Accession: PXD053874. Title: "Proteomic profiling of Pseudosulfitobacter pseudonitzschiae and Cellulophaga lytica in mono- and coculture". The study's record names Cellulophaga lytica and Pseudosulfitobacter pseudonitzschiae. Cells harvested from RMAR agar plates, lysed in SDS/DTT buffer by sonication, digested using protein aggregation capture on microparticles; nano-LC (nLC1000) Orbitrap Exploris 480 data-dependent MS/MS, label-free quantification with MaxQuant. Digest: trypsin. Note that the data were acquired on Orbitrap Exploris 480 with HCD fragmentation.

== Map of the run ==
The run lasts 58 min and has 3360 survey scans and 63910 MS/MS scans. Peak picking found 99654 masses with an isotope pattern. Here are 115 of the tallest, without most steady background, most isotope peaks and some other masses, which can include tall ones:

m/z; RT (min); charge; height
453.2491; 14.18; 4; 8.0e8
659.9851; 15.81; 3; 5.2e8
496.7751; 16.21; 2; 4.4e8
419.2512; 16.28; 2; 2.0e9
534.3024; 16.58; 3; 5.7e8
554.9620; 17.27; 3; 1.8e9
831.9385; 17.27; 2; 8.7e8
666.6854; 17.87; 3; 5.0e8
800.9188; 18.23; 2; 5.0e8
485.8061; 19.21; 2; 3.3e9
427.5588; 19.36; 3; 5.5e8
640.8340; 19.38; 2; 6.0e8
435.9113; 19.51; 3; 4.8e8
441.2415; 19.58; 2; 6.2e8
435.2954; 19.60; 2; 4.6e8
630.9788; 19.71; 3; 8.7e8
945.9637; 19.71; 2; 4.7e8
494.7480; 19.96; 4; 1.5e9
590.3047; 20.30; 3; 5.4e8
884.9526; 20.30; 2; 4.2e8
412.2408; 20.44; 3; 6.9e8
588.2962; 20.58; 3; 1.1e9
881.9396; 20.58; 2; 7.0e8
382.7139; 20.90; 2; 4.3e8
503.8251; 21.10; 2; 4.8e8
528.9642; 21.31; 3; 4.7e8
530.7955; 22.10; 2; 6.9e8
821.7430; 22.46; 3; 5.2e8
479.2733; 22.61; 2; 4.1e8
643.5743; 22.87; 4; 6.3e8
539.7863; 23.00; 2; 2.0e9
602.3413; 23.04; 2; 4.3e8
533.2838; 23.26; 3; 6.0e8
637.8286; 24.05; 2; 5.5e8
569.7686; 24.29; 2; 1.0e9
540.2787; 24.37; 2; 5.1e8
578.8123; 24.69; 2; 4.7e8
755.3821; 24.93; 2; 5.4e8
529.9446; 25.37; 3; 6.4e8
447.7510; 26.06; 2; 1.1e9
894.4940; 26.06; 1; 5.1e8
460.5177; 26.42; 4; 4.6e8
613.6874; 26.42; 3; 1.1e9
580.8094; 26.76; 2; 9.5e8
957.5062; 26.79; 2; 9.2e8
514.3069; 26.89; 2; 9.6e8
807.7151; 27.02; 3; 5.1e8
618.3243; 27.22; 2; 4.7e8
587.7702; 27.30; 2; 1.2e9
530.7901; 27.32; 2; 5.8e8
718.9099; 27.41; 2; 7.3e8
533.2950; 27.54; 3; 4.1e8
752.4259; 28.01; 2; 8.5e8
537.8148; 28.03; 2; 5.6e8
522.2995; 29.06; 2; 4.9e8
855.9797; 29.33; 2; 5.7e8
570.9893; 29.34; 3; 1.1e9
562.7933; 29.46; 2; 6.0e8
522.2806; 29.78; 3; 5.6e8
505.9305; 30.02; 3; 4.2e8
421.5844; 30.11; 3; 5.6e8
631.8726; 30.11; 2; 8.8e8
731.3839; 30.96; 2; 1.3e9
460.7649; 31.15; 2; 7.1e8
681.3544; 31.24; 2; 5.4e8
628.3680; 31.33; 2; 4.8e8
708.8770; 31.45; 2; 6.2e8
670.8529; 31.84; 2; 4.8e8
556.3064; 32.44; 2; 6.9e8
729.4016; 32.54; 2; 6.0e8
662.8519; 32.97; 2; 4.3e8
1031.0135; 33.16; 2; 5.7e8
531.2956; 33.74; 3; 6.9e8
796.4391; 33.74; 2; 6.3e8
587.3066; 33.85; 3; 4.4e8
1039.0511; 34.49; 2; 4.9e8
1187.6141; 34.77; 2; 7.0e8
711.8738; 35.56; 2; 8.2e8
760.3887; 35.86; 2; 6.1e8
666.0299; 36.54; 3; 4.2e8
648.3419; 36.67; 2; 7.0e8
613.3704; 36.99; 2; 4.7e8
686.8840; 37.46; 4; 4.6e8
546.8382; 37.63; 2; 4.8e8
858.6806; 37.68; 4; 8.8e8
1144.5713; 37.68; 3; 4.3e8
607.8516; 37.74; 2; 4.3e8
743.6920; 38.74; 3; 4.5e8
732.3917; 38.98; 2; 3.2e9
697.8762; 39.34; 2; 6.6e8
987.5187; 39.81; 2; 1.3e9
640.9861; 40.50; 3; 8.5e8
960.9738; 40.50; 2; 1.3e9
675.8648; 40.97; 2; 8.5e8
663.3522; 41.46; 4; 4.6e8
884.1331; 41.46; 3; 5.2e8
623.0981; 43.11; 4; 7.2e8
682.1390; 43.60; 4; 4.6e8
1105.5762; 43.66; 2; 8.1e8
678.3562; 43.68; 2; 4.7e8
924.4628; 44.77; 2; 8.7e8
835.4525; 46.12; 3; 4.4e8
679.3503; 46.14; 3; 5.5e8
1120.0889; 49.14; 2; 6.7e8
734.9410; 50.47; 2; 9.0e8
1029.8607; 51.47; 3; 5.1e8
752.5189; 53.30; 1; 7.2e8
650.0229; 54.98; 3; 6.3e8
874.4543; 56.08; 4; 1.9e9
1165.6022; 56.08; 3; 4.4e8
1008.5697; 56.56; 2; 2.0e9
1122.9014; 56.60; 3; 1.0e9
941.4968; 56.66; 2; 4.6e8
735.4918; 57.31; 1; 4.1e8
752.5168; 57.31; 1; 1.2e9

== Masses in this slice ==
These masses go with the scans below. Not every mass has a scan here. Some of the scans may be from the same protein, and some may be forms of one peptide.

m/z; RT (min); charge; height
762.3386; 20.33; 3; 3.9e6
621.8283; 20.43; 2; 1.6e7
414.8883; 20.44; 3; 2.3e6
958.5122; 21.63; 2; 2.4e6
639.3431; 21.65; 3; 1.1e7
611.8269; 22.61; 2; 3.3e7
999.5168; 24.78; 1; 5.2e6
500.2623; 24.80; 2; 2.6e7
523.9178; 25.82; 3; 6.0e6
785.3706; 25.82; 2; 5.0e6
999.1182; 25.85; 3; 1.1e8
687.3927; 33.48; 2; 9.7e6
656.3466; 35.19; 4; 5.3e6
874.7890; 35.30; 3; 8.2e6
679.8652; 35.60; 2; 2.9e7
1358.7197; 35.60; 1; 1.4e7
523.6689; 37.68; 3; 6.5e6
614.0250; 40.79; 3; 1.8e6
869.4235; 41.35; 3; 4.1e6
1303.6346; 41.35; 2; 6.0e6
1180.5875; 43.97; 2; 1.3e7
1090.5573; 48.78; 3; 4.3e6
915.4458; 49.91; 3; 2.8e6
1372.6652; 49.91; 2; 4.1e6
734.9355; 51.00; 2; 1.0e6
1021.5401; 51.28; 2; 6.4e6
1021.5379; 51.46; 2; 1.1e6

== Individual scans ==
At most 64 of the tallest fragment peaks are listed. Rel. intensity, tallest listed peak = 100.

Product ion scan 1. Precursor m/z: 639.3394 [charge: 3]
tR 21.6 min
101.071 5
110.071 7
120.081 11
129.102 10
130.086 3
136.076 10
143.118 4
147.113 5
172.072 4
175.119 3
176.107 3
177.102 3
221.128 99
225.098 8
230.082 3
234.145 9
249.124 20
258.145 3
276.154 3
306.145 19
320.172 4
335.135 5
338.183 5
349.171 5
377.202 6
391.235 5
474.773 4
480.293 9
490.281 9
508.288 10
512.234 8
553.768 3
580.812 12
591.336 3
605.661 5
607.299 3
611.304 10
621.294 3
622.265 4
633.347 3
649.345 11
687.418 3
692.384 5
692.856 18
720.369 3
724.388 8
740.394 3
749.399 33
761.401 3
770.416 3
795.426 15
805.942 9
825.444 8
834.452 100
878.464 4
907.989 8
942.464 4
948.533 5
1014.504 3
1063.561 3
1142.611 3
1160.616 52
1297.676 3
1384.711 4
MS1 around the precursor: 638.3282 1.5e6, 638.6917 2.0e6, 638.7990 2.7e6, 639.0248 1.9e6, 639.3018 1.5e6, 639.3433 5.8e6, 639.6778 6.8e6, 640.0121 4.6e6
Shortlist: {"TFGIISHPDAGKTTLTEK": "90%"}
From: Peptide chain release factor 3 (prfC, F0RA27)
Matched peaks: 110.071: immonium H, 120.081: immonium F, 129.102: y1-H2O, 130.086: y1-NH3, 147.113: y1, 221.128: a2, 225.098: int(SH), 249.124: b2, 258.145: y2-H2O, 276.154: y2, 306.145: b3, 338.183: y6-NH3++, 377.202: y3, 474.773: y9++, 580.812: y11++, 591.336: y5, 605.661: y17+++, 633.347: p-H2O+++, 649.345: y12++, 692.384: y6, 692.856: y13++, 740.394: y14-H2O++, 749.399: y14++, 761.401: b15-H2O++, 770.416: b15++, 805.942: y15++, 825.444: y16-H2O++, 834.452: y16++, 907.989: y17++, 948.533: y9, 1063.561: y10, 1142.611: y11-H2O, 1160.616: y11, 1297.676: y12, 1384.711: y13

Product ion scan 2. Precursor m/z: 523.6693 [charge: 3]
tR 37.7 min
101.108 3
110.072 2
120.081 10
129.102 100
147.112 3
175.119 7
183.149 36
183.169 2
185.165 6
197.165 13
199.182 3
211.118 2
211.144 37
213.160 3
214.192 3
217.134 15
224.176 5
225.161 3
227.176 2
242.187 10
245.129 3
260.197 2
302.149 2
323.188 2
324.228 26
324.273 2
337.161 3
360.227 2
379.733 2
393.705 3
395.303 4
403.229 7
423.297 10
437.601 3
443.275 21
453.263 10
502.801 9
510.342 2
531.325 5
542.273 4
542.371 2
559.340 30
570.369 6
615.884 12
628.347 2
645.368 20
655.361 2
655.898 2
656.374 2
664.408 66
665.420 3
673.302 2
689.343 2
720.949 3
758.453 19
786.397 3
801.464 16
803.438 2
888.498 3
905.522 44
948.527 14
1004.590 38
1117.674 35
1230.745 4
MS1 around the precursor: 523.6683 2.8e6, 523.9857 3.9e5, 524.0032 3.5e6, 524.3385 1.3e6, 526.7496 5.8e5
Shortlist: {"KIPIIVFINKLDR": "99%"}
From: Peptide chain release factor 3 (prfC, F0RA27)
Matched peaks: 101.108: a1, 120.081: immonium F, 175.119: y1, 183.149: int(IP-CO), 185.165: int(IV-CO), 199.182: int(II-CO), 211.144: int(IP), 213.160: int(IV), 214.192: a2, 224.176: b2-H2O, 225.161: b2-NH3, 227.176: int(II), 242.187: b2, 323.188: y5++, 324.228: b6-NH3++, 360.227: int(IVF), 379.733: y6++, 403.229: y3, 423.297: int(PIIV), 443.275: y11+++, 453.263: y7++, 502.801: y8++, 531.325: y4, 559.340: y9++, 570.369: int(PIIVF), 615.884: y10++, 628.347: y5-NH3, 645.368: y5, 655.898: y11-NH3++, 664.408: y11++, 720.949: y12++, 758.453: y6, 888.498: y7-NH3, 905.522: y7, 1004.590: y8, 1117.674: y9

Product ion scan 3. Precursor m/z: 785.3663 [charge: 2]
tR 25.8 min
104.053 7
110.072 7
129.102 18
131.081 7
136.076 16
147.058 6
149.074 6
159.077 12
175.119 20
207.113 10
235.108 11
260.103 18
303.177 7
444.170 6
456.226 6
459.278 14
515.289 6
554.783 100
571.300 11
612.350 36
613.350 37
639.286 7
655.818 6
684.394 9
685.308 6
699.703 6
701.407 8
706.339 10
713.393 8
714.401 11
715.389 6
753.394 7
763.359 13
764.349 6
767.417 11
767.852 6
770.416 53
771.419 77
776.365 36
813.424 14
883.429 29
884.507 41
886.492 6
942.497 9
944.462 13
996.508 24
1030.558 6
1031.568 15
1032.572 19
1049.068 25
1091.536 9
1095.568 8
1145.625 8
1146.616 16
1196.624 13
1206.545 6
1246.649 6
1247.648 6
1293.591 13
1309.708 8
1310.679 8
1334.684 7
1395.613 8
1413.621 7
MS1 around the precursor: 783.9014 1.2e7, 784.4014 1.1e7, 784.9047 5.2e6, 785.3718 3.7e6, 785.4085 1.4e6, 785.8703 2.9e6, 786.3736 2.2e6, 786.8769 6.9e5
Shortlist: {"SATSDFMEIERQR": "90%"}
From: Peptide chain release factor 3 (prfC, F0RA27)
Matched peaks: 104.053: immonium M, 131.081: a2, 159.077: b2, 175.119: y1, 303.177: y2, 444.170: b5-H2O, 459.278: y3, 554.783: y8++, 571.300: y4-NH3, 655.818: y10++, 701.407: y5, 706.339: y11++, 776.365: p-H2O++, 813.424: y6-NH3, 944.462: y7-NH3, 1091.536: y8-NH3, 1293.591: y10-NH3, 1395.613: b12

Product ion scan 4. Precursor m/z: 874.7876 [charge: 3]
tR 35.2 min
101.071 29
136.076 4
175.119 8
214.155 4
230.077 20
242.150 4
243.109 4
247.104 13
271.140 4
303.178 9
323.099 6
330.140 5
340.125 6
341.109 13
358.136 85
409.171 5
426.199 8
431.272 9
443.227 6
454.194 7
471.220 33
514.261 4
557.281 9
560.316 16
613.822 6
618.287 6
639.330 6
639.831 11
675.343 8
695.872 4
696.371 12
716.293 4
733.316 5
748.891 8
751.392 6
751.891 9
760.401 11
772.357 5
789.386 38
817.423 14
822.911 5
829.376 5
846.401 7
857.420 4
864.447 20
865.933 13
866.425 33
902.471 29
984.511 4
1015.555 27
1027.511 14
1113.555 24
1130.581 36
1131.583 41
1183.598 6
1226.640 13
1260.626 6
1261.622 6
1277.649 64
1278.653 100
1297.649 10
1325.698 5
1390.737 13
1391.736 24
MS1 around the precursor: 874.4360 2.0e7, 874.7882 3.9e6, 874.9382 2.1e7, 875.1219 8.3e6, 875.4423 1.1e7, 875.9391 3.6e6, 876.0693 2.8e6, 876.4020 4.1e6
Shortlist: {"AAQTLRDDLELVNGVYPEFSKEK": "90%"}
From: Peptide chain release factor 3 (prfC, F0RA27)
Matched peaks: 101.071: immonium Q, 136.076: immonium Y, 271.140: b3, 514.261: y8++, 557.281: b10++, 613.822: b11++, 748.891: b14++, 864.447: y7, 984.511: b9, 1027.511: y8, 1113.555: b10, 1183.598: y10, 1226.640: b11, 1297.649: y11, 1325.698: b12
Probable co-eluting peptide: DNQIFDLINDEKQR (2+, m/z 874.43): 175.119: y1, 230.077: b2, 303.178: y2, 358.136: b3, 431.272: y3, 471.220: b4, 560.316: y4, 618.287: b5, 675.343: y5, 733.316: b6, 789.386: y6, 846.401: b7, 902.471: y7, 1015.555: y8, 1130.581: y9, 1277.649: y10, 1390.737: y11

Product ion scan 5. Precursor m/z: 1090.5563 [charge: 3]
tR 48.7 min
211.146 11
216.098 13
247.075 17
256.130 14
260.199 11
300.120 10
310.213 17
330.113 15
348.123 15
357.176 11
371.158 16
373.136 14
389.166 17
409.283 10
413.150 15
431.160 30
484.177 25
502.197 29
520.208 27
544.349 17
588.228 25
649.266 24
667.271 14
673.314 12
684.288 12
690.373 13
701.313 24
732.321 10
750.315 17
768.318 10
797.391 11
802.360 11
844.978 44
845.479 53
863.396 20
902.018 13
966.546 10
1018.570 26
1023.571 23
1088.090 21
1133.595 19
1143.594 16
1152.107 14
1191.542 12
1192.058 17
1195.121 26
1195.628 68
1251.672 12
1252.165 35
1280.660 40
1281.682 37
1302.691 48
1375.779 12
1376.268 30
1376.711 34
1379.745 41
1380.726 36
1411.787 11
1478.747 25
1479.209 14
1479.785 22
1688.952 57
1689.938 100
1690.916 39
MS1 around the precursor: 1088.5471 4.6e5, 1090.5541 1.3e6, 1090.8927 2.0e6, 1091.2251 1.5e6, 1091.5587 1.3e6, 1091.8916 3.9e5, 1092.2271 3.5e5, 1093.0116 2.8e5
Shortlist: {"MDTTAFTLSQENELPIVVFDMNTKGNLLK": "90%"}
From: Uridylate kinase (pyrH, F0RC26)
Matched peaks: 247.075: b2, 260.199: y2, 310.213: int(PIV), 330.113: b3-H2O, 348.123: b3, 357.176: int(NEL), 373.136: int(ENE), 389.166: int(DTTA), 409.283: int(PIVV), 431.160: b4-H2O, 502.197: b5-H2O, 520.208: b5, 544.349: y5, 649.266: b6-H2O, 667.271: b6, 690.373: y12++, 750.315: b7-H2O, 768.318: b7, 844.978: y15++, 845.479: y15++ 13C, 863.396: b8-H2O, 1018.570: y9, 1133.595: y10, 1195.121: y21++, 1195.628: y21++ 13C, 1251.672: y22++, 1280.660: y11, 1379.745: y12, 1688.952: y15

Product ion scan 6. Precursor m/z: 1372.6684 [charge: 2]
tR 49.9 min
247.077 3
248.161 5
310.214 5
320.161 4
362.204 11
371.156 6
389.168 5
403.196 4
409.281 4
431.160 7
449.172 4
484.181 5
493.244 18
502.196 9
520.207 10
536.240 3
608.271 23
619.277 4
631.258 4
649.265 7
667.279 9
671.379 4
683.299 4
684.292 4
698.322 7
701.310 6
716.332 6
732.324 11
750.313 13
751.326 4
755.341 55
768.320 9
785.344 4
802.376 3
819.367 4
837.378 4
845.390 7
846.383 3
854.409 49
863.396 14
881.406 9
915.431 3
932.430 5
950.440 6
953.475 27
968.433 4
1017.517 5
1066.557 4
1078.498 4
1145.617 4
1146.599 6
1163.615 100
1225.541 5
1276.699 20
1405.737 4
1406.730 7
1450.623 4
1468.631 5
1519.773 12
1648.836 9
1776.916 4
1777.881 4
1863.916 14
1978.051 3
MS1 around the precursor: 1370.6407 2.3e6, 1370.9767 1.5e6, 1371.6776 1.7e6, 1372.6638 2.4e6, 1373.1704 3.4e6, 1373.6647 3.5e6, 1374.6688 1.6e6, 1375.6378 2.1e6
Compared with scan 5, this peptide measures about 525.32 Da lighter. The peaks in common include that scan's b2, b5, b6 and b7. Moved by the same mass: that scan's y9 to 493.244 (y4 here), y10 to 608.271 (y5 here), y11 to 755.341 (y6 here), y12 to 854.409 (y7 here), y15 to 1163.615 (y10 here).
Shortlist: {"MDTTAFTLSQENELPIVVFDMNTK": "99%"}
From: Uridylate kinase (pyrH, F0RC26)
Matched peaks: 247.077: b2, 248.161: y2, 310.214: int(PIV), 320.161: int(TAF), 362.204: y3, 389.168: int(DTTA), 409.281: int(PIVV), 431.160: b4-H2O, 449.172: b4, 493.244: y4, 502.196: b5-H2O, 520.207: b5, 608.271: y5, 649.265: b6-H2O, 667.279: b6, 671.379: int(PIVVFD), 750.313: b7-H2O, 755.341: y6, 768.320: b7, 837.378: y7-NH3, 854.409: y7, 863.396: b8-H2O, 881.406: b8, 950.440: b9-H2O, 953.475: y8, 968.433: b9, 1066.557: y9, 1078.498: b10-H2O, 1145.617: y10-H2O, 1146.599: y10-NH3, 1163.615: y10, 1225.541: b11, 1276.699: y11, 1405.737: y12, 1406.730: y12 13C, 1450.623: b13-H2O, 1468.631: b13, 1519.773: y13, 1648.836: y14, 1863.916: y16

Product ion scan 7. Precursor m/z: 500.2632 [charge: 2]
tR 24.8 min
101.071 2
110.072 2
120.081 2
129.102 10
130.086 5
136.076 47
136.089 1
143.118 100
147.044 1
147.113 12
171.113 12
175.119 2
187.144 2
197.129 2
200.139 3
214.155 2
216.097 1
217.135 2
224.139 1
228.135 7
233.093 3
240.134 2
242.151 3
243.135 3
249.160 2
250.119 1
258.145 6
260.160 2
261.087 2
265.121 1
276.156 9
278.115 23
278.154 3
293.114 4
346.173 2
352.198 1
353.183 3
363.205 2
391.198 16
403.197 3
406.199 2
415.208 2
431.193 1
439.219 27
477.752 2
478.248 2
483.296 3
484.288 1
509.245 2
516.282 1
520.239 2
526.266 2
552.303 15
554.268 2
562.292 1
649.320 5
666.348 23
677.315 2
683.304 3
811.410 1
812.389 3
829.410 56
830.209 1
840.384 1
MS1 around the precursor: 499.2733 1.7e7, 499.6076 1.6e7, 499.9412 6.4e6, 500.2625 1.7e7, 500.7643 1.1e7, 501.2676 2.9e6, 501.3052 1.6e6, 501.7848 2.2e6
Shortlist: {"GIYNIYEK": "99%"}
From: Peptide chain release factor 3 (prfC, F0RA27)
Matched peaks: 129.102: y1-H2O, 130.086: y1-NH3, 136.076: immonium Y, 143.118: a2, 147.113: y1, 171.113: b2, 200.139: int(NI-CO), 228.135: int(NI), 250.119: int(YN-CO), 258.145: y2-H2O, 265.121: int(YE-CO), 276.156: y2, 278.115: int(YN), 293.114: int(YE), 391.198: int(IYN), 406.199: y6-H2O++, 415.208: y6++, 431.193: b4-NH3, 439.219: y3, 520.239: int(NIYE), 552.303: y4, 649.320: y5-NH3, 666.348: y5, 812.389: y6-NH3, 829.410: y6

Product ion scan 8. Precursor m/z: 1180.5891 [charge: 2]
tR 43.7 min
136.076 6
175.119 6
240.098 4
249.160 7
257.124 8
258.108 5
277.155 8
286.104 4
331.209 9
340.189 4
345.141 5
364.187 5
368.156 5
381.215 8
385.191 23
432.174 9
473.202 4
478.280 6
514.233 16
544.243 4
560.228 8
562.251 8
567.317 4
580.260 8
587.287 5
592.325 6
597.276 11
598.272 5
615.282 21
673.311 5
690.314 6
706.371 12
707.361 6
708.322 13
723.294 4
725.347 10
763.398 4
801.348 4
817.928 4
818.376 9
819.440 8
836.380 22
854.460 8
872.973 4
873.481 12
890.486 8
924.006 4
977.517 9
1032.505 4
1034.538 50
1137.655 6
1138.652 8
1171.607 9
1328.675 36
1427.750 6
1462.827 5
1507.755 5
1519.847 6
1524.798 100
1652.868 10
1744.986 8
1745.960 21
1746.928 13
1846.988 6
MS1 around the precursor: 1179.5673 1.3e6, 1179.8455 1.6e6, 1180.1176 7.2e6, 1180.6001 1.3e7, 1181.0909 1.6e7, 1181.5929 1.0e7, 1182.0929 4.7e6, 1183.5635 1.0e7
Shortlist: {"YLSSEQQPVFFGSALNNFGVR": "99%"}
From: Peptide chain release factor 3 (prfC, F0RA27)
Matched peaks: 136.076: immonium Y, 175.119: y1, 240.098: int(EQ-H2O), 249.160: a2, 257.124: int(QQ), 258.108: int(EQ), 277.155: b2, 331.209: y3, 345.141: int(SEQ), 364.187: b3, 432.174: int(SSEQ), 473.202: int(SEQQ), 478.280: y4, 562.251: b5-H2O, 580.260: b5, 592.325: y5, 690.314: b6-H2O, 706.371: y6, 708.322: b6, 817.928: y15-H2O++, 818.376: b7-H2O, 819.440: y7, 836.380: b7, 890.486: y8, 977.517: y9, 1032.505: b9, 1034.538: y10, 1328.675: y12, 1427.750: y13, 1507.755: y14-NH3, 1524.798: y14, 1652.868: y15

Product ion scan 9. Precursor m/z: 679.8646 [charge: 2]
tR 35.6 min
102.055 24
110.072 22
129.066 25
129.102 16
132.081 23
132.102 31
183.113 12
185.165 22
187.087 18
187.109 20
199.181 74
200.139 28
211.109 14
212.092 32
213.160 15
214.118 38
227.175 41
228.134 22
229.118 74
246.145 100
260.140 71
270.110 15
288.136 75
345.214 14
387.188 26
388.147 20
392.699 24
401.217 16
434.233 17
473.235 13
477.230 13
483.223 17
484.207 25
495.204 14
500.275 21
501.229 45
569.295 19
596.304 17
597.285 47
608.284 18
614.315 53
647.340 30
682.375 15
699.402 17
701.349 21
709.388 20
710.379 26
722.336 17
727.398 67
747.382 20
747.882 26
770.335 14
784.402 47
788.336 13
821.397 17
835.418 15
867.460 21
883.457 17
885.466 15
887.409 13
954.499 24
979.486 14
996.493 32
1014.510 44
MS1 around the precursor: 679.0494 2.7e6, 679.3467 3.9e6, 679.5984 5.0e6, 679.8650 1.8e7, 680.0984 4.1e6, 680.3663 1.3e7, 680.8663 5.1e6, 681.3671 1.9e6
Shortlist: {"LLSGENIGTEVNL": "99%"}
From: Uridylate kinase (pyrH, F0RC26)
Matched peaks: 102.055: immonium E, 132.102: y1, 199.181: a2, 227.175: b2, 228.134: y2-H2O, 229.118: y2-NH3, 246.145: y2, 345.214: y3, 387.188: int(LSGE), 388.147: int(SGEN), 500.275: b5, 596.304: b6-H2O, 597.285: b6-NH3, 614.315: b6, 699.402: a7, 709.388: b7-H2O, 710.379: b7-NH3, 727.398: b7, 867.460: b9-H2O, 885.466: b9, 996.493: b10-H2O, 1014.510: b10
Probable co-eluting peptide: TWLVNPEMHIPDEVVAVHGISNEK (4+, m/z 679.35): 288.136: b2, 401.217: b3, 477.230: y4, 647.340: y6, 954.499: y9

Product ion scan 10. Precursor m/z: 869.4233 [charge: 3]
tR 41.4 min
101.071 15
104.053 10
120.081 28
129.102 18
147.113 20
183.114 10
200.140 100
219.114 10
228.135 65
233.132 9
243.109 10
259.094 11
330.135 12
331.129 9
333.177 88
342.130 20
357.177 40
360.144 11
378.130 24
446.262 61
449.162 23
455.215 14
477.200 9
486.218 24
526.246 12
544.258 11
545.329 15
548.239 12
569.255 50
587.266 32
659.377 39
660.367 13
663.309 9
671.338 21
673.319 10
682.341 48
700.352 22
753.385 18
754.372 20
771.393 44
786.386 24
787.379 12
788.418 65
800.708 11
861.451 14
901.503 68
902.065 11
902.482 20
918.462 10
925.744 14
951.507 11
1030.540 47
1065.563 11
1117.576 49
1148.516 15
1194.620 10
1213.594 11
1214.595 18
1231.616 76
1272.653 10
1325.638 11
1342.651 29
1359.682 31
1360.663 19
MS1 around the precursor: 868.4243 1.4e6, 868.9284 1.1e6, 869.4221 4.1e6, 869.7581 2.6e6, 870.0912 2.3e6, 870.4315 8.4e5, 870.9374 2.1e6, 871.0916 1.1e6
Shortlist: {"NIEETIAFDDVQNSELENVIGEK": "99%"}
From: Peptide chain release factor 3 (prfC, F0RA27)
Matched peaks: 101.071: immonium Q, 120.081: immonium F, 129.102: y1-H2O, 147.113: y1, 200.140: a2, 219.114: int(AF), 228.135: b2, 243.109: int(QN), 259.094: int(EE), 333.177: y3, 342.130: int(EET-H2O), 357.177: b3, 360.144: int(EET), 378.130: int(FDD), 446.262: y4, 477.200: int(FDDV), 486.218: b4, 545.329: y5, 569.255: b5-H2O, 587.266: b5, 659.377: y6, 671.338: y12-H2O++, 682.341: b6-H2O, 700.352: b6, 753.385: b7-H2O, 754.372: b7-NH3, 771.393: b7, 787.379: y14++, 788.418: y7, 901.503: y8, 918.462: b8, 1030.540: y9, 1117.576: y10, 1148.516: b10, 1213.594: y11-H2O, 1214.595: y11-NH3, 1231.616: y11, 1342.651: y12-NH3, 1359.682: y12

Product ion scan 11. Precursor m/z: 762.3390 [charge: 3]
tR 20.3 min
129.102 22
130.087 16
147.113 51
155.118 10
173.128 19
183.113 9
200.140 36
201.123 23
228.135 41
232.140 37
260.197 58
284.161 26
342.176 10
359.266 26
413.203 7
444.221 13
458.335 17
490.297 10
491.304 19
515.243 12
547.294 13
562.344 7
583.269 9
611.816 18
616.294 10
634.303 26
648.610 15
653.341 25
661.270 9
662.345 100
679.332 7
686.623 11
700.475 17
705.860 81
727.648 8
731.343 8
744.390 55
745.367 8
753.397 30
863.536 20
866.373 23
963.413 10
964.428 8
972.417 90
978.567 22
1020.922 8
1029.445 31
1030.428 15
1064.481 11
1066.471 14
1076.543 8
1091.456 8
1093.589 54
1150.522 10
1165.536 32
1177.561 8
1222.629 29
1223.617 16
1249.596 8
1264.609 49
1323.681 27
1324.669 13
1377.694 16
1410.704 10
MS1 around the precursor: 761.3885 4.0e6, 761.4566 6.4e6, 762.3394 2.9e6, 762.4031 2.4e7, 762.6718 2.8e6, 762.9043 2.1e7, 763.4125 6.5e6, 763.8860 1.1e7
Shortlist: no reliable match

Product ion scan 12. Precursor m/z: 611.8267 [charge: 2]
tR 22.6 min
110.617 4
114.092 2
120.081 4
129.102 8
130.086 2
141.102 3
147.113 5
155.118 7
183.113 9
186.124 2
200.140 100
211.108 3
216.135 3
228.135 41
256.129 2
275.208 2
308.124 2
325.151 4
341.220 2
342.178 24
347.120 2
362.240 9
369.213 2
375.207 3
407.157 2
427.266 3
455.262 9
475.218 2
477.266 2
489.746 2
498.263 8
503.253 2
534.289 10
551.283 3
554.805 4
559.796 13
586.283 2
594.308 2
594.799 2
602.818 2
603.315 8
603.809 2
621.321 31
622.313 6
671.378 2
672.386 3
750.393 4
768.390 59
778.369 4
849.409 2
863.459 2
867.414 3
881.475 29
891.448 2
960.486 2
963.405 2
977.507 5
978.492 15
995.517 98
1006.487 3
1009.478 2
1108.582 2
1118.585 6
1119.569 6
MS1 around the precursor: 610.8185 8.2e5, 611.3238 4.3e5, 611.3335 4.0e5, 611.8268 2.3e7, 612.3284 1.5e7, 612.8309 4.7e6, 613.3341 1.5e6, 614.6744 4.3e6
Shortlist: {"NINLFSGDSKK": "99%"}
From: Peptide chain release factor 3 (prfC, F0RA27)
Matched peaks: 120.081: immonium F, 129.102: y1-H2O, 130.086: y1-NH3, 147.113: y1, 200.140: a2, 211.108: b2-NH3, 216.135: int(SK), 228.135: b2, 275.208: y2, 325.151: b3-NH3, 341.220: int(INL), 342.178: b3, 347.120: int(SGDS), 362.240: y3, 407.157: int(FSGD), 427.266: a4, 455.262: b4, 477.266: y4, 489.746: y9-NH3++, 498.263: y9++, 534.289: y5, 554.805: y10++, 602.818: p-H2O++, 603.315: p-NH3++, 621.321: y6, 768.390: y7, 863.459: y8-H2O, 881.475: y8, 977.507: y9-H2O, 978.492: y9-NH3, 995.517: y9

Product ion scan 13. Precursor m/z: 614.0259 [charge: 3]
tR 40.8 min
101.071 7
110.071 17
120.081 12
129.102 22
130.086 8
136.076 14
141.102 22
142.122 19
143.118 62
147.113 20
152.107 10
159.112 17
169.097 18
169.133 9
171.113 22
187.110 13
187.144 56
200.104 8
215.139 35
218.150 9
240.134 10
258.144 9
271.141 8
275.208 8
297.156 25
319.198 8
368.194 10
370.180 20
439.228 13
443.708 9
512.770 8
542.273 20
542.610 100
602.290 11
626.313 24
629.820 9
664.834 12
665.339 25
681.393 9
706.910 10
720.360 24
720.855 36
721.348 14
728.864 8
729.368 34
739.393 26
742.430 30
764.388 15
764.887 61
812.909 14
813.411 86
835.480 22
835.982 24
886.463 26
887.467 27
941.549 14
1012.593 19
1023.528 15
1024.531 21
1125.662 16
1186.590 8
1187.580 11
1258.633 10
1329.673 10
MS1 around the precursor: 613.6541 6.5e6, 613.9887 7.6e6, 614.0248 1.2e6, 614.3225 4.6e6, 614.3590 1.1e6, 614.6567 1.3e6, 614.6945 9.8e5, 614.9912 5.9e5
Shortlist: {"GISVATSVLAFIYKDKK": "99%"}
From: Peptide chain release factor 3 (prfC, F0RA27)
Matched peaks: 120.081: immonium F, 129.102: y1-H2O, 130.086: y1-NH3, 136.076: immonium Y, 143.118: a2, 147.113: y1, 171.113: b2, 187.110: y3-NH3++, 240.134: b3-H2O, 258.144: b3, 275.208: y2, 681.393: y5, 706.910: y12++, 742.430: y13++, 835.480: y15++, 835.982: y15++ 13C, 941.549: y7, 1012.593: y8, 1125.662: y9
Probable co-eluting peptide: LTPAQAAYHFISGYTAK (3+, m/z 613.66): 215.139: b2, 218.150: y2, 319.198: y3, 626.313: y6, 739.393: y7, 886.463: y8, 1023.528: y9, 1186.590: y10

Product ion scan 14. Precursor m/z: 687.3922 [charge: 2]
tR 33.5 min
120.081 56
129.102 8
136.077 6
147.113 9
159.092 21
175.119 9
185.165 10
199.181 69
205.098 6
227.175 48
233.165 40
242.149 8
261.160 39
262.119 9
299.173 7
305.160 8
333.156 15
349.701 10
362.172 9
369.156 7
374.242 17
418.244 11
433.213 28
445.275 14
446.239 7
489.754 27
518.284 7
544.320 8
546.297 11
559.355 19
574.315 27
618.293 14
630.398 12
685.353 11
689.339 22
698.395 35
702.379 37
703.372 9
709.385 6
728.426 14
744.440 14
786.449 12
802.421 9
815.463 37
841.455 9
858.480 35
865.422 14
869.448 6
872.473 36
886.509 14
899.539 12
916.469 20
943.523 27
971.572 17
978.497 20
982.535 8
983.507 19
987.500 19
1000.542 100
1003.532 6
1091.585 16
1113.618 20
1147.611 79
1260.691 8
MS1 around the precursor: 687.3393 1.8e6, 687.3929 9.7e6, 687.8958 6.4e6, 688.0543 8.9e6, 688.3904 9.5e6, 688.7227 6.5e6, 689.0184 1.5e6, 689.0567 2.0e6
Shortlist: {"LLFGGAIQEAGAVK": "99%"}
From: Peptide chain release factor 3 (prfC, F0RA27)
Matched peaks: 120.081: immonium F, 129.102: y1-H2O, 147.113: y1, 199.181: a2, 205.098: int(FG), 227.175: b2, 233.165: int(LF-CO), 242.149: int(IQ), 261.160: int(LF), 262.119: int(FGG), 299.173: int(GGAI), 333.156: int(FGGA), 374.242: b3, 445.275: y5, 574.315: y6, 685.353: y7-NH3, 702.379: y7, 815.463: y8, 886.509: y9, 943.523: y10, 982.535: b10-H2O, 983.507: b10-NH3, 1000.542: b10, 1147.611: y12, 1260.691: y13

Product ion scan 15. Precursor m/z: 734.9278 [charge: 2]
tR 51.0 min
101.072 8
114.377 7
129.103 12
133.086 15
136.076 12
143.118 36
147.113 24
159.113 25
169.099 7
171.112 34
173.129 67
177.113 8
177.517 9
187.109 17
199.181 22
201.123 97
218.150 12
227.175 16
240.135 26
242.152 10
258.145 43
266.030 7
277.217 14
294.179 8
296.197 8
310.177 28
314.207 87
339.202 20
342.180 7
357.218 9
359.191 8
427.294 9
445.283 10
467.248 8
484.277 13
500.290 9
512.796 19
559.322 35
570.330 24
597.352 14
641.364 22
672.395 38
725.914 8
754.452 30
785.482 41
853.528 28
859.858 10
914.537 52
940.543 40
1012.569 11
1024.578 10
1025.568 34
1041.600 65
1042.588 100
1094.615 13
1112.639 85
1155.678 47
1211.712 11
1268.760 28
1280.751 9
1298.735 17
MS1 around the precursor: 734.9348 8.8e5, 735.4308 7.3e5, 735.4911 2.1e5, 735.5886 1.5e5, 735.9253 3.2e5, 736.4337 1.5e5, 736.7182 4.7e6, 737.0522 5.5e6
Compared with scan 13, the neutral mass is about 371.21 Da lighter. The peaks in common include scan 13's b2, b3 and y1. Shifted by that mass: that scan's y5 to 310.177 (y2 here), y7 to 570.330 (y4 here), y8 to 641.364 (y5 here), y9 to 754.452 (y6 here).
Shortlist: {"GISVATSVLAFIYK": "99%"}
From: Peptide chain release factor 3 (prfC, F0RA27)
Matched peaks: 129.103: y1-H2O, 136.076: immonium Y, 143.118: a2, 147.113: y1, 159.113: int(SV-CO), 169.099: int(SV-H2O), 171.112: b2, 187.109: int(SV), 240.135: b3-H2O, 258.145: b3, 310.177: y2, 339.202: b4-H2O, 357.218: b4, 359.191: int(SVAT), 445.283: int(LAFI), 512.796: y9-NH3++, 570.330: y4, 597.352: y11-H2O++, 641.364: y5, 725.914: p-H2O++, 754.452: y6, 853.528: y7, 940.543: y8, 1024.578: y9-NH3, 1041.600: y9, 1094.615: y10-H2O, 1112.639: y10, 1211.712: y11, 1298.735: y12
Probable co-eluting peptide: TVLIQELINNIAK (2+, m/z 734.94): 201.123: b2, 218.150: y2, 314.207: b3, 427.294: b4, 559.322: y5, 914.537: y8, 1042.588: y9, 1155.678: y10, 1268.760: y11

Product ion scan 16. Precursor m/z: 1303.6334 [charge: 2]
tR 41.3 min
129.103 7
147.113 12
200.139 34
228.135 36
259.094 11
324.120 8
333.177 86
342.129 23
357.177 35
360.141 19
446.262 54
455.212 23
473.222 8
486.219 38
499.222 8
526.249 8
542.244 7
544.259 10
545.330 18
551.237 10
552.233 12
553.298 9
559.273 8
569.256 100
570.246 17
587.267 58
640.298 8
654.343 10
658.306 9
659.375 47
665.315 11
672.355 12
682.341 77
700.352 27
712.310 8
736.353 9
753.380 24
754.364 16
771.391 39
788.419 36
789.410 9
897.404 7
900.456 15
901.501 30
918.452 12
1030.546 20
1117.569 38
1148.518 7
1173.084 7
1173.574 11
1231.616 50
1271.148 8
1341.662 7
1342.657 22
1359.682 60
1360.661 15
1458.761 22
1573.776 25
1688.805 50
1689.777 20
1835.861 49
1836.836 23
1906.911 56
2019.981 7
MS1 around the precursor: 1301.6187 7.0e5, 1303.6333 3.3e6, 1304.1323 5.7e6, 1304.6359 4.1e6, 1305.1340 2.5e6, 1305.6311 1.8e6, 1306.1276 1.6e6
The same neutral mass as scan 10, at another charge and at about the same time. Shared peaks include that scan's y5, y6, y7, y8, y9, y10, y11 and y12.
Shortlist: {"NIEETIAFDDVQNSELENVIGEK": "99%"}
From: Peptide chain release factor 3 (prfC, F0RA27)
Matched peaks: 129.103: y1-H2O, 147.113: y1, 200.139: a2, 228.135: b2, 259.094: int(EE), 333.177: y3, 342.129: int(EET-H2O), 357.177: b3, 360.141: int(EET), 446.262: y4, 473.222: int(IEET), 486.219: b4, 545.330: y5, 559.273: a5, 569.256: b5-H2O, 570.246: b5-NH3, 587.267: b5, 659.375: y6, 672.355: a6, 682.341: b6-H2O, 700.352: b6, 753.380: b7-H2O, 754.364: b7-NH3, 771.391: b7, 788.419: y7, 900.456: b8-H2O, 901.501: y8, 918.452: b8, 1030.546: y9, 1117.569: y10, 1148.518: b10, 1231.616: y11, 1341.662: y12-H2O, 1342.657: y12-NH3, 1359.682: y12, 1458.761: y13, 1573.776: y14, 1688.805: y15, 1835.861: y16, 1906.911: y17, 2019.981: y18

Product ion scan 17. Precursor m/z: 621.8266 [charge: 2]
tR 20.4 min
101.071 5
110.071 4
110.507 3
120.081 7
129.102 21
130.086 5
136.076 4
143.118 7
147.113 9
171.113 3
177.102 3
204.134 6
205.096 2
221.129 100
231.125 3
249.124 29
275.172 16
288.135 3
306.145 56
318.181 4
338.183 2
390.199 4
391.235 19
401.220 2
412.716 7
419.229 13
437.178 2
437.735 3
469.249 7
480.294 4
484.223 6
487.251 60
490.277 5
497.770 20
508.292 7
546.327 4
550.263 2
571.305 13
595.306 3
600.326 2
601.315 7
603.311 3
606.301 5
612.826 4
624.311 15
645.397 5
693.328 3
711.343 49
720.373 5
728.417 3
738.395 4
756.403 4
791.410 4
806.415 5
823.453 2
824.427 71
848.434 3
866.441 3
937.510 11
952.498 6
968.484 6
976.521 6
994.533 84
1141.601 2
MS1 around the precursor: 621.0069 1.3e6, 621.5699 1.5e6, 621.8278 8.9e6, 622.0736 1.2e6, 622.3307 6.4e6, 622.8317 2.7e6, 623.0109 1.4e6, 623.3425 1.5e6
Relative to scan 1, this peptide measures about 673.36 Da lighter. Shared peaks include that scan's b2, b3 and y1. Shifted by that mass: scan 1's y9 to 275.172 (y3 here), y10 to 390.199 (y4 here), y11 to 487.251 (y5 here), y12 to 624.311 (y6 here), y13 to 711.343 (y7 here).
Shortlist: {"TFGIISHPDAGK": "99%"}
From: Peptide chain release factor 3 (prfC, F0RA27)
Matched peaks: 110.071: immonium H, 120.081: immonium F, 129.102: y1-H2O, 130.086: y1-NH3, 143.118: int(GI-CO), 147.113: y1, 171.113: int(GI), 177.102: int(FG-CO), 204.134: y2, 205.096: int(FG), 221.129: a2, 249.124: b2, 275.172: y3, 288.135: b3-H2O, 306.145: b3, 318.181: int(FGI), 338.183: int(ISH), 390.199: y4, 391.235: a4, 401.220: b4-H2O, 412.716: y8++, 419.229: b4, 437.178: int(SHPD), 487.251: y5, 497.770: y10++, 571.305: y11++, 606.301: y6-H2O, 612.826: p-H2O++, 624.311: y6, 693.328: y7-H2O, 711.343: y7, 738.395: b7-H2O, 756.403: b7, 806.415: y8-H2O, 824.427: y8, 937.510: y9, 968.484: b9, 976.521: y10-H2O, 994.533: y10, 1141.601: y11

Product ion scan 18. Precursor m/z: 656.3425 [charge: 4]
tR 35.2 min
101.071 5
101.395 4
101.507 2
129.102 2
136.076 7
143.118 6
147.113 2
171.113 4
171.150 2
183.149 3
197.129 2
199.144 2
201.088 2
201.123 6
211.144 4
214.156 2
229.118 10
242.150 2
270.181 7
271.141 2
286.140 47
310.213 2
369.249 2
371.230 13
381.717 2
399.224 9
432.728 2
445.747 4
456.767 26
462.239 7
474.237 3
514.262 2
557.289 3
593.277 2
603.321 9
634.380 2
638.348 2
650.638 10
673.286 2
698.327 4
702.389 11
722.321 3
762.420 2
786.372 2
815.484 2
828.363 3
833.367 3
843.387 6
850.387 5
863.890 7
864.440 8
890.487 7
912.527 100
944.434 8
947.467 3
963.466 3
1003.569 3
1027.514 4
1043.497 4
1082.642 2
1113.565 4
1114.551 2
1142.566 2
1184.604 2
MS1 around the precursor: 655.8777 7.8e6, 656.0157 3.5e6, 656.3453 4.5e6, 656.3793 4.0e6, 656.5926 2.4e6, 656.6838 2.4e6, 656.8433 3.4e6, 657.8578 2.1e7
Same neutral mass as scan 4, in a different charge state and at about the same time. The peaks in common include that scan's b3, b10, b10++, y7, y8 and y8++.
Shortlist: {"AAQTLRDDLELVNGVYPEFSKEK": "90%"}
From: Peptide chain release factor 3 (prfC, F0RA27)
Matched peaks: 101.071: immonium Q, 129.102: y1-H2O, 136.076: immonium Y, 147.113: y1, 271.141: b3, 432.728: y7++, 514.262: y8++, 557.289: b10++, 638.348: y5, 864.440: y7, 1027.514: y8, 1113.565: b10
Probable co-eluting peptide: DLGIPIVGVNTGR (2+, m/z 655.88): 229.118: b2, 286.140: b3, 399.224: b4, 603.321: y6, 702.389: y7, 912.527: y9, 1082.642: y11

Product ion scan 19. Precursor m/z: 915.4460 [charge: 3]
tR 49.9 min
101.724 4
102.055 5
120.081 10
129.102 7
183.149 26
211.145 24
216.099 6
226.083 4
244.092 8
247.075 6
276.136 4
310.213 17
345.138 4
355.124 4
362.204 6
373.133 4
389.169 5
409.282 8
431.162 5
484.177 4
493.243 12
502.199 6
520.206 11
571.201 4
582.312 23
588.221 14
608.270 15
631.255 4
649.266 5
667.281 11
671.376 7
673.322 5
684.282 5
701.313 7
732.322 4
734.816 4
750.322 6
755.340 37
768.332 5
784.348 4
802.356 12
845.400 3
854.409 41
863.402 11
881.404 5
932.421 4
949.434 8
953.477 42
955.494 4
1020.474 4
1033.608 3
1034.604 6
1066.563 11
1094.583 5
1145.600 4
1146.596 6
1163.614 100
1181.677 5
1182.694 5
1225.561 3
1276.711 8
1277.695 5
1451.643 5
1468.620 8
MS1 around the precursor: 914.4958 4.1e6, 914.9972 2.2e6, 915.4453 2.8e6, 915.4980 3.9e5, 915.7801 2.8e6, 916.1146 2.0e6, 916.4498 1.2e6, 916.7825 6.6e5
Same neutral mass as scan 6, at another charge and at about the same time. Recurring here: scan 6's y4, y5, y6, y7, y8, y9, y10 and y11.
Shortlist: {"MDTTAFTLSQENELPIVVFDMNTK": "99%"}
From: Uridylate kinase (pyrH, F0RC26)
Matched peaks: 102.055: immonium E, 120.081: immonium F, 129.102: y1-H2O, 183.149: int(LP-CO), 211.145: int(LP), 216.099: int(SQ), 226.083: int(EN-H2O), 244.092: int(EN), 247.075: b2, 310.213: int(PIV), 345.138: int(SQE), 355.124: int(ENE-H2O), 362.204: y3, 373.133: int(ENE), 389.169: int(DTTA), 409.282: int(PIVV), 431.162: b4-H2O, 493.243: y4, 502.199: b5-H2O, 520.206: b5, 582.312: y10++, 608.270: y5, 649.266: b6-H2O, 667.281: b6, 671.376: int(PIVVFD), 750.322: b7-H2O, 755.340: y6, 768.332: b7, 854.409: y7, 863.402: b8-H2O, 881.404: b8, 953.477: y8, 1066.563: y9, 1145.600: y10-H2O, 1146.596: y10-NH3, 1163.614: y10, 1276.711: y11, 1468.620: b13

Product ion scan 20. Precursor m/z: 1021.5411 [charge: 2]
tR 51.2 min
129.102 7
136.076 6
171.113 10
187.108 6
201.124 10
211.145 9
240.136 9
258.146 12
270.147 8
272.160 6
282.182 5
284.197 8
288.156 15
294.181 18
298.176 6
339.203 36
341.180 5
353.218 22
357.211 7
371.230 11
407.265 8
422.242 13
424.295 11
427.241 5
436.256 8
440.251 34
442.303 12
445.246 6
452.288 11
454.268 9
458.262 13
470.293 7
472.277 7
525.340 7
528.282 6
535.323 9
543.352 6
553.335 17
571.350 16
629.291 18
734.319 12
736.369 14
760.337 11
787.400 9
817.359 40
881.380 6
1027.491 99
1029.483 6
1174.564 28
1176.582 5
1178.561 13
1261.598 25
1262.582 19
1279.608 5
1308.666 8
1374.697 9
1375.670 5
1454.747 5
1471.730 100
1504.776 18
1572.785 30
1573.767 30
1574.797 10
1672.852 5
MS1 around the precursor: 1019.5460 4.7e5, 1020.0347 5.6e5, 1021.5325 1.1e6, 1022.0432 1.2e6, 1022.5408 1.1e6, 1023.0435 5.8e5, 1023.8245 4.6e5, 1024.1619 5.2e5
Shortlist: {"LGLSVTPLSFPIGMGYDFK": "99%"}
From: Peptide chain release factor 3 (prfC, F0RA27)
Matched peaks: 129.102: y1-H2O, 136.076: immonium Y, 171.113: b2, 187.108: int(SV), 201.124: int(LS), 211.145: int(PL), 240.136: int(GLS-H2O), 258.146: int(GLS), 270.147: int(SVT-H2O), 284.197: b3, 288.156: int(SVT), 294.181: y2, 298.176: int(VTP), 353.218: b4-H2O, 371.230: b4, 442.303: a5, 445.246: int(PLSF), 452.288: b5-H2O, 470.293: b5, 543.352: a6, 553.335: b6-H2O, 571.350: b6, 629.291: y5, 736.369: y13++, 760.337: y6, 817.359: y7, 1027.491: y9, 1174.564: y10, 1261.598: y11, 1374.697: y12, 1471.730: y13, 1572.785: y14

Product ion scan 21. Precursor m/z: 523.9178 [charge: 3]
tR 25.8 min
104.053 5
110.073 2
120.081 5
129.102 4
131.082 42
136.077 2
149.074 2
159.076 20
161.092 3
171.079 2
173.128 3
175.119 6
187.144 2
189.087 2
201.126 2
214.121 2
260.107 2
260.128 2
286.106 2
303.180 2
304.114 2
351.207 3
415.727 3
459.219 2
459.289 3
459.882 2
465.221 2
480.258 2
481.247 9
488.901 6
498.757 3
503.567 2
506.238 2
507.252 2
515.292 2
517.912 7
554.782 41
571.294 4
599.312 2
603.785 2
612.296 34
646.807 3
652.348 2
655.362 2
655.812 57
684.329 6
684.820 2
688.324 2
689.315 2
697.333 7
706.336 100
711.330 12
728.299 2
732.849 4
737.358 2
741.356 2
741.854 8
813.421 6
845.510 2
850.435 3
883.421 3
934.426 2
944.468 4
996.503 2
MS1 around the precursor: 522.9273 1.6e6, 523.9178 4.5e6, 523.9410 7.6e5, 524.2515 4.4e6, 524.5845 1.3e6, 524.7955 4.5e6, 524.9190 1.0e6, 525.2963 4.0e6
Same neutral mass as scan 3, at another charge and at about the same time. Recurring here: scan 3's b2, y1, y2, y8++, y10++ and y11++.
Shortlist: {"SATSDFMEIERQR": "99%"}
From: Peptide chain release factor 3 (prfC, F0RA27)
Matched peaks: 104.053: immonium M, 120.081: immonium F, 131.082: a2, 159.076: b2, 161.092: int(TS-CO), 175.119: y1, 189.087: int(TS), 286.106: int(TSD-H2O), 303.180: y2, 304.114: int(TSD), 351.207: y5++, 415.727: y6++, 481.247: y7++, 517.912: p-H2O+++, 554.782: y8++, 571.294: y4-NH3, 603.785: y9-NH3++, 612.296: y9++, 646.807: y10-H2O++, 655.812: y10++, 689.315: b12-H2O++, 697.333: y11-H2O++, 706.336: y11++, 732.849: y12-H2O++, 741.854: y12++, 813.421: y6-NH3, 944.468: y7-NH3

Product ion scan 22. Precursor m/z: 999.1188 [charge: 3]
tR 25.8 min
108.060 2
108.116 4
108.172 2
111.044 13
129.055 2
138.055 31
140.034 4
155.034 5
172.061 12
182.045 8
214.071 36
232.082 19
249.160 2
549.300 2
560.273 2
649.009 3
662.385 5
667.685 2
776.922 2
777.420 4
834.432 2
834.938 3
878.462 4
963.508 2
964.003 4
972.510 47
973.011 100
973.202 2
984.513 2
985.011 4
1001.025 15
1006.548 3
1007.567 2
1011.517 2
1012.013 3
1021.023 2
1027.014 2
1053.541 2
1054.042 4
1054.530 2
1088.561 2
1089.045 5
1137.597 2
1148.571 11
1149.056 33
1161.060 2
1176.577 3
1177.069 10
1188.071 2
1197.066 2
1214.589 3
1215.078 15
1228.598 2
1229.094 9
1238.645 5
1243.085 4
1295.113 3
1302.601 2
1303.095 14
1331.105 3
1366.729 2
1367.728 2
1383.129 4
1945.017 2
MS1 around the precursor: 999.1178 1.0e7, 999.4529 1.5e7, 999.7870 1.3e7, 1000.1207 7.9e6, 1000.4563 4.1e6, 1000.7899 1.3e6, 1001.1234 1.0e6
Shortlist: no reliable match

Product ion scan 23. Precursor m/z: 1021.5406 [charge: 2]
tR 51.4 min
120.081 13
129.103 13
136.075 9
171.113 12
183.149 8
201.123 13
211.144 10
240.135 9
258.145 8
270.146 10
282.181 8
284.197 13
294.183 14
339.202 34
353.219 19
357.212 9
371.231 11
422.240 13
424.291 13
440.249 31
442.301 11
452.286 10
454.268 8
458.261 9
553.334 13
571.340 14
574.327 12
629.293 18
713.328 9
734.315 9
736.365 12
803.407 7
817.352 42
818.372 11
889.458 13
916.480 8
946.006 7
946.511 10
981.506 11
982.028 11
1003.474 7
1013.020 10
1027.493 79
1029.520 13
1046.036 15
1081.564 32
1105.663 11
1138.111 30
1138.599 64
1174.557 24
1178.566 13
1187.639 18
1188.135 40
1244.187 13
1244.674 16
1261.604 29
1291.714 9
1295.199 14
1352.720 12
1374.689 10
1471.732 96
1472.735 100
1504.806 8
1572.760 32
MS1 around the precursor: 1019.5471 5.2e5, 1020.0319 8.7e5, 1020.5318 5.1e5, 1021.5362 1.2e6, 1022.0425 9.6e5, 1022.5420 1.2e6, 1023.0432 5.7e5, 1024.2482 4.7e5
Same precursor as scan 20 and at about the same time. Shared peaks include scan 20's y7, y9, y10, y11, y12, y13, y13++ and y14.
Shortlist: {"LGLSVTPLSFPIGMGYDFK": "99%"}
From: Peptide chain release factor 3 (prfC, F0RA27)
Matched peaks: 120.081: immonium F, 129.103: y1-H2O, 136.075: immonium Y, 171.113: b2, 240.135: int(GLS-H2O), 258.145: int(GLS), 284.197: b3, 294.183: y2, 353.219: b4-H2O, 357.212: int(GLSV), 371.231: b4, 452.286: b5-H2O, 553.334: b6-H2O, 571.340: b6, 629.293: y5, 736.365: y13++, 817.352: y7, 1013.020: p-NH3++, 1027.493: y9, 1174.557: y10, 1261.604: y11, 1374.689: y12, 1471.732: y13, 1472.735: y13 13C, 1572.760: y14

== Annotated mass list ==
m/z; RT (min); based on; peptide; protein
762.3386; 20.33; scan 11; unknown; -
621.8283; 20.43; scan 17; TFGIISHPDAGK; prfC
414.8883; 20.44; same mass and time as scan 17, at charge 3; TFGIISHPDAGK; prfC
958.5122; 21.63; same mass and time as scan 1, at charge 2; TFGIISHPDAGKTTLTEK; prfC
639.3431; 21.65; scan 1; TFGIISHPDAGKTTLTEK; prfC
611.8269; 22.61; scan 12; NINLFSGDSKK; prfC
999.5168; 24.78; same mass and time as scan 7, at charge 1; GIYNIYEK; prfC
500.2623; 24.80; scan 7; GIYNIYEK; prfC
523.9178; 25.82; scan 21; SATSDFMEIERQR; prfC
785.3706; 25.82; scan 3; SATSDFMEIERQR; prfC
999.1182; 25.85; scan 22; unknown; -
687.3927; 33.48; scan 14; LLFGGAIQEAGAVK; prfC
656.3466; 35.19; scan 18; AAQTLRDDLELVNGVYPEFSKEK; prfC
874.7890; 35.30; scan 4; AAQTLRDDLELVNGVYPEFSKEK; prfC
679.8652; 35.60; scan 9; LLSGENIGTEVNL; pyrH
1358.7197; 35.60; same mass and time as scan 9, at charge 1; LLSGENIGTEVNL; pyrH
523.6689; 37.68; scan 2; KIPIIVFINKLDR; prfC
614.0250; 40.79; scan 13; GISVATSVLAFIYKDKK; prfC
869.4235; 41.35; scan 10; NIEETIAFDDVQNSELENVIGEK; prfC
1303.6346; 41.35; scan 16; NIEETIAFDDVQNSELENVIGEK; prfC
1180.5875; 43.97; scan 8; YLSSEQQPVFFGSALNNFGVR; prfC
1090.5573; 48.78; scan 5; MDTTAFTLSQENELPIVVFDMNTKGNLLK; pyrH
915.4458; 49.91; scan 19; MDTTAFTLSQENELPIVVFDMNTK; pyrH
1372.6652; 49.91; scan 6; MDTTAFTLSQENELPIVVFDMNTK; pyrH
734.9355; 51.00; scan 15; GISVATSVLAFIYK; prfC
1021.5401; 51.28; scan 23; LGLSVTPLSFPIGMGYDFK; prfC
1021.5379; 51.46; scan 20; LGLSVTPLSFPIGMGYDFK; prfC

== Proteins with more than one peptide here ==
- Scans 1, 2, 3, 4, 7, 8, 10, 12, 13, 14, 15, 16, 17, 18, 20, 21 and 23: 13 peptides of Peptide chain release factor 3 (prfC, F0RA27). These scans cover residues 12-29, 31-44, 51-80, 131-143 and 159-263 of its 529 residues.
- Scans 5, 6, 9 and 19: 3 peptides of Uridylate kinase (pyrH, F0RC26). These scans cover residues 194-235 of its 235 residues.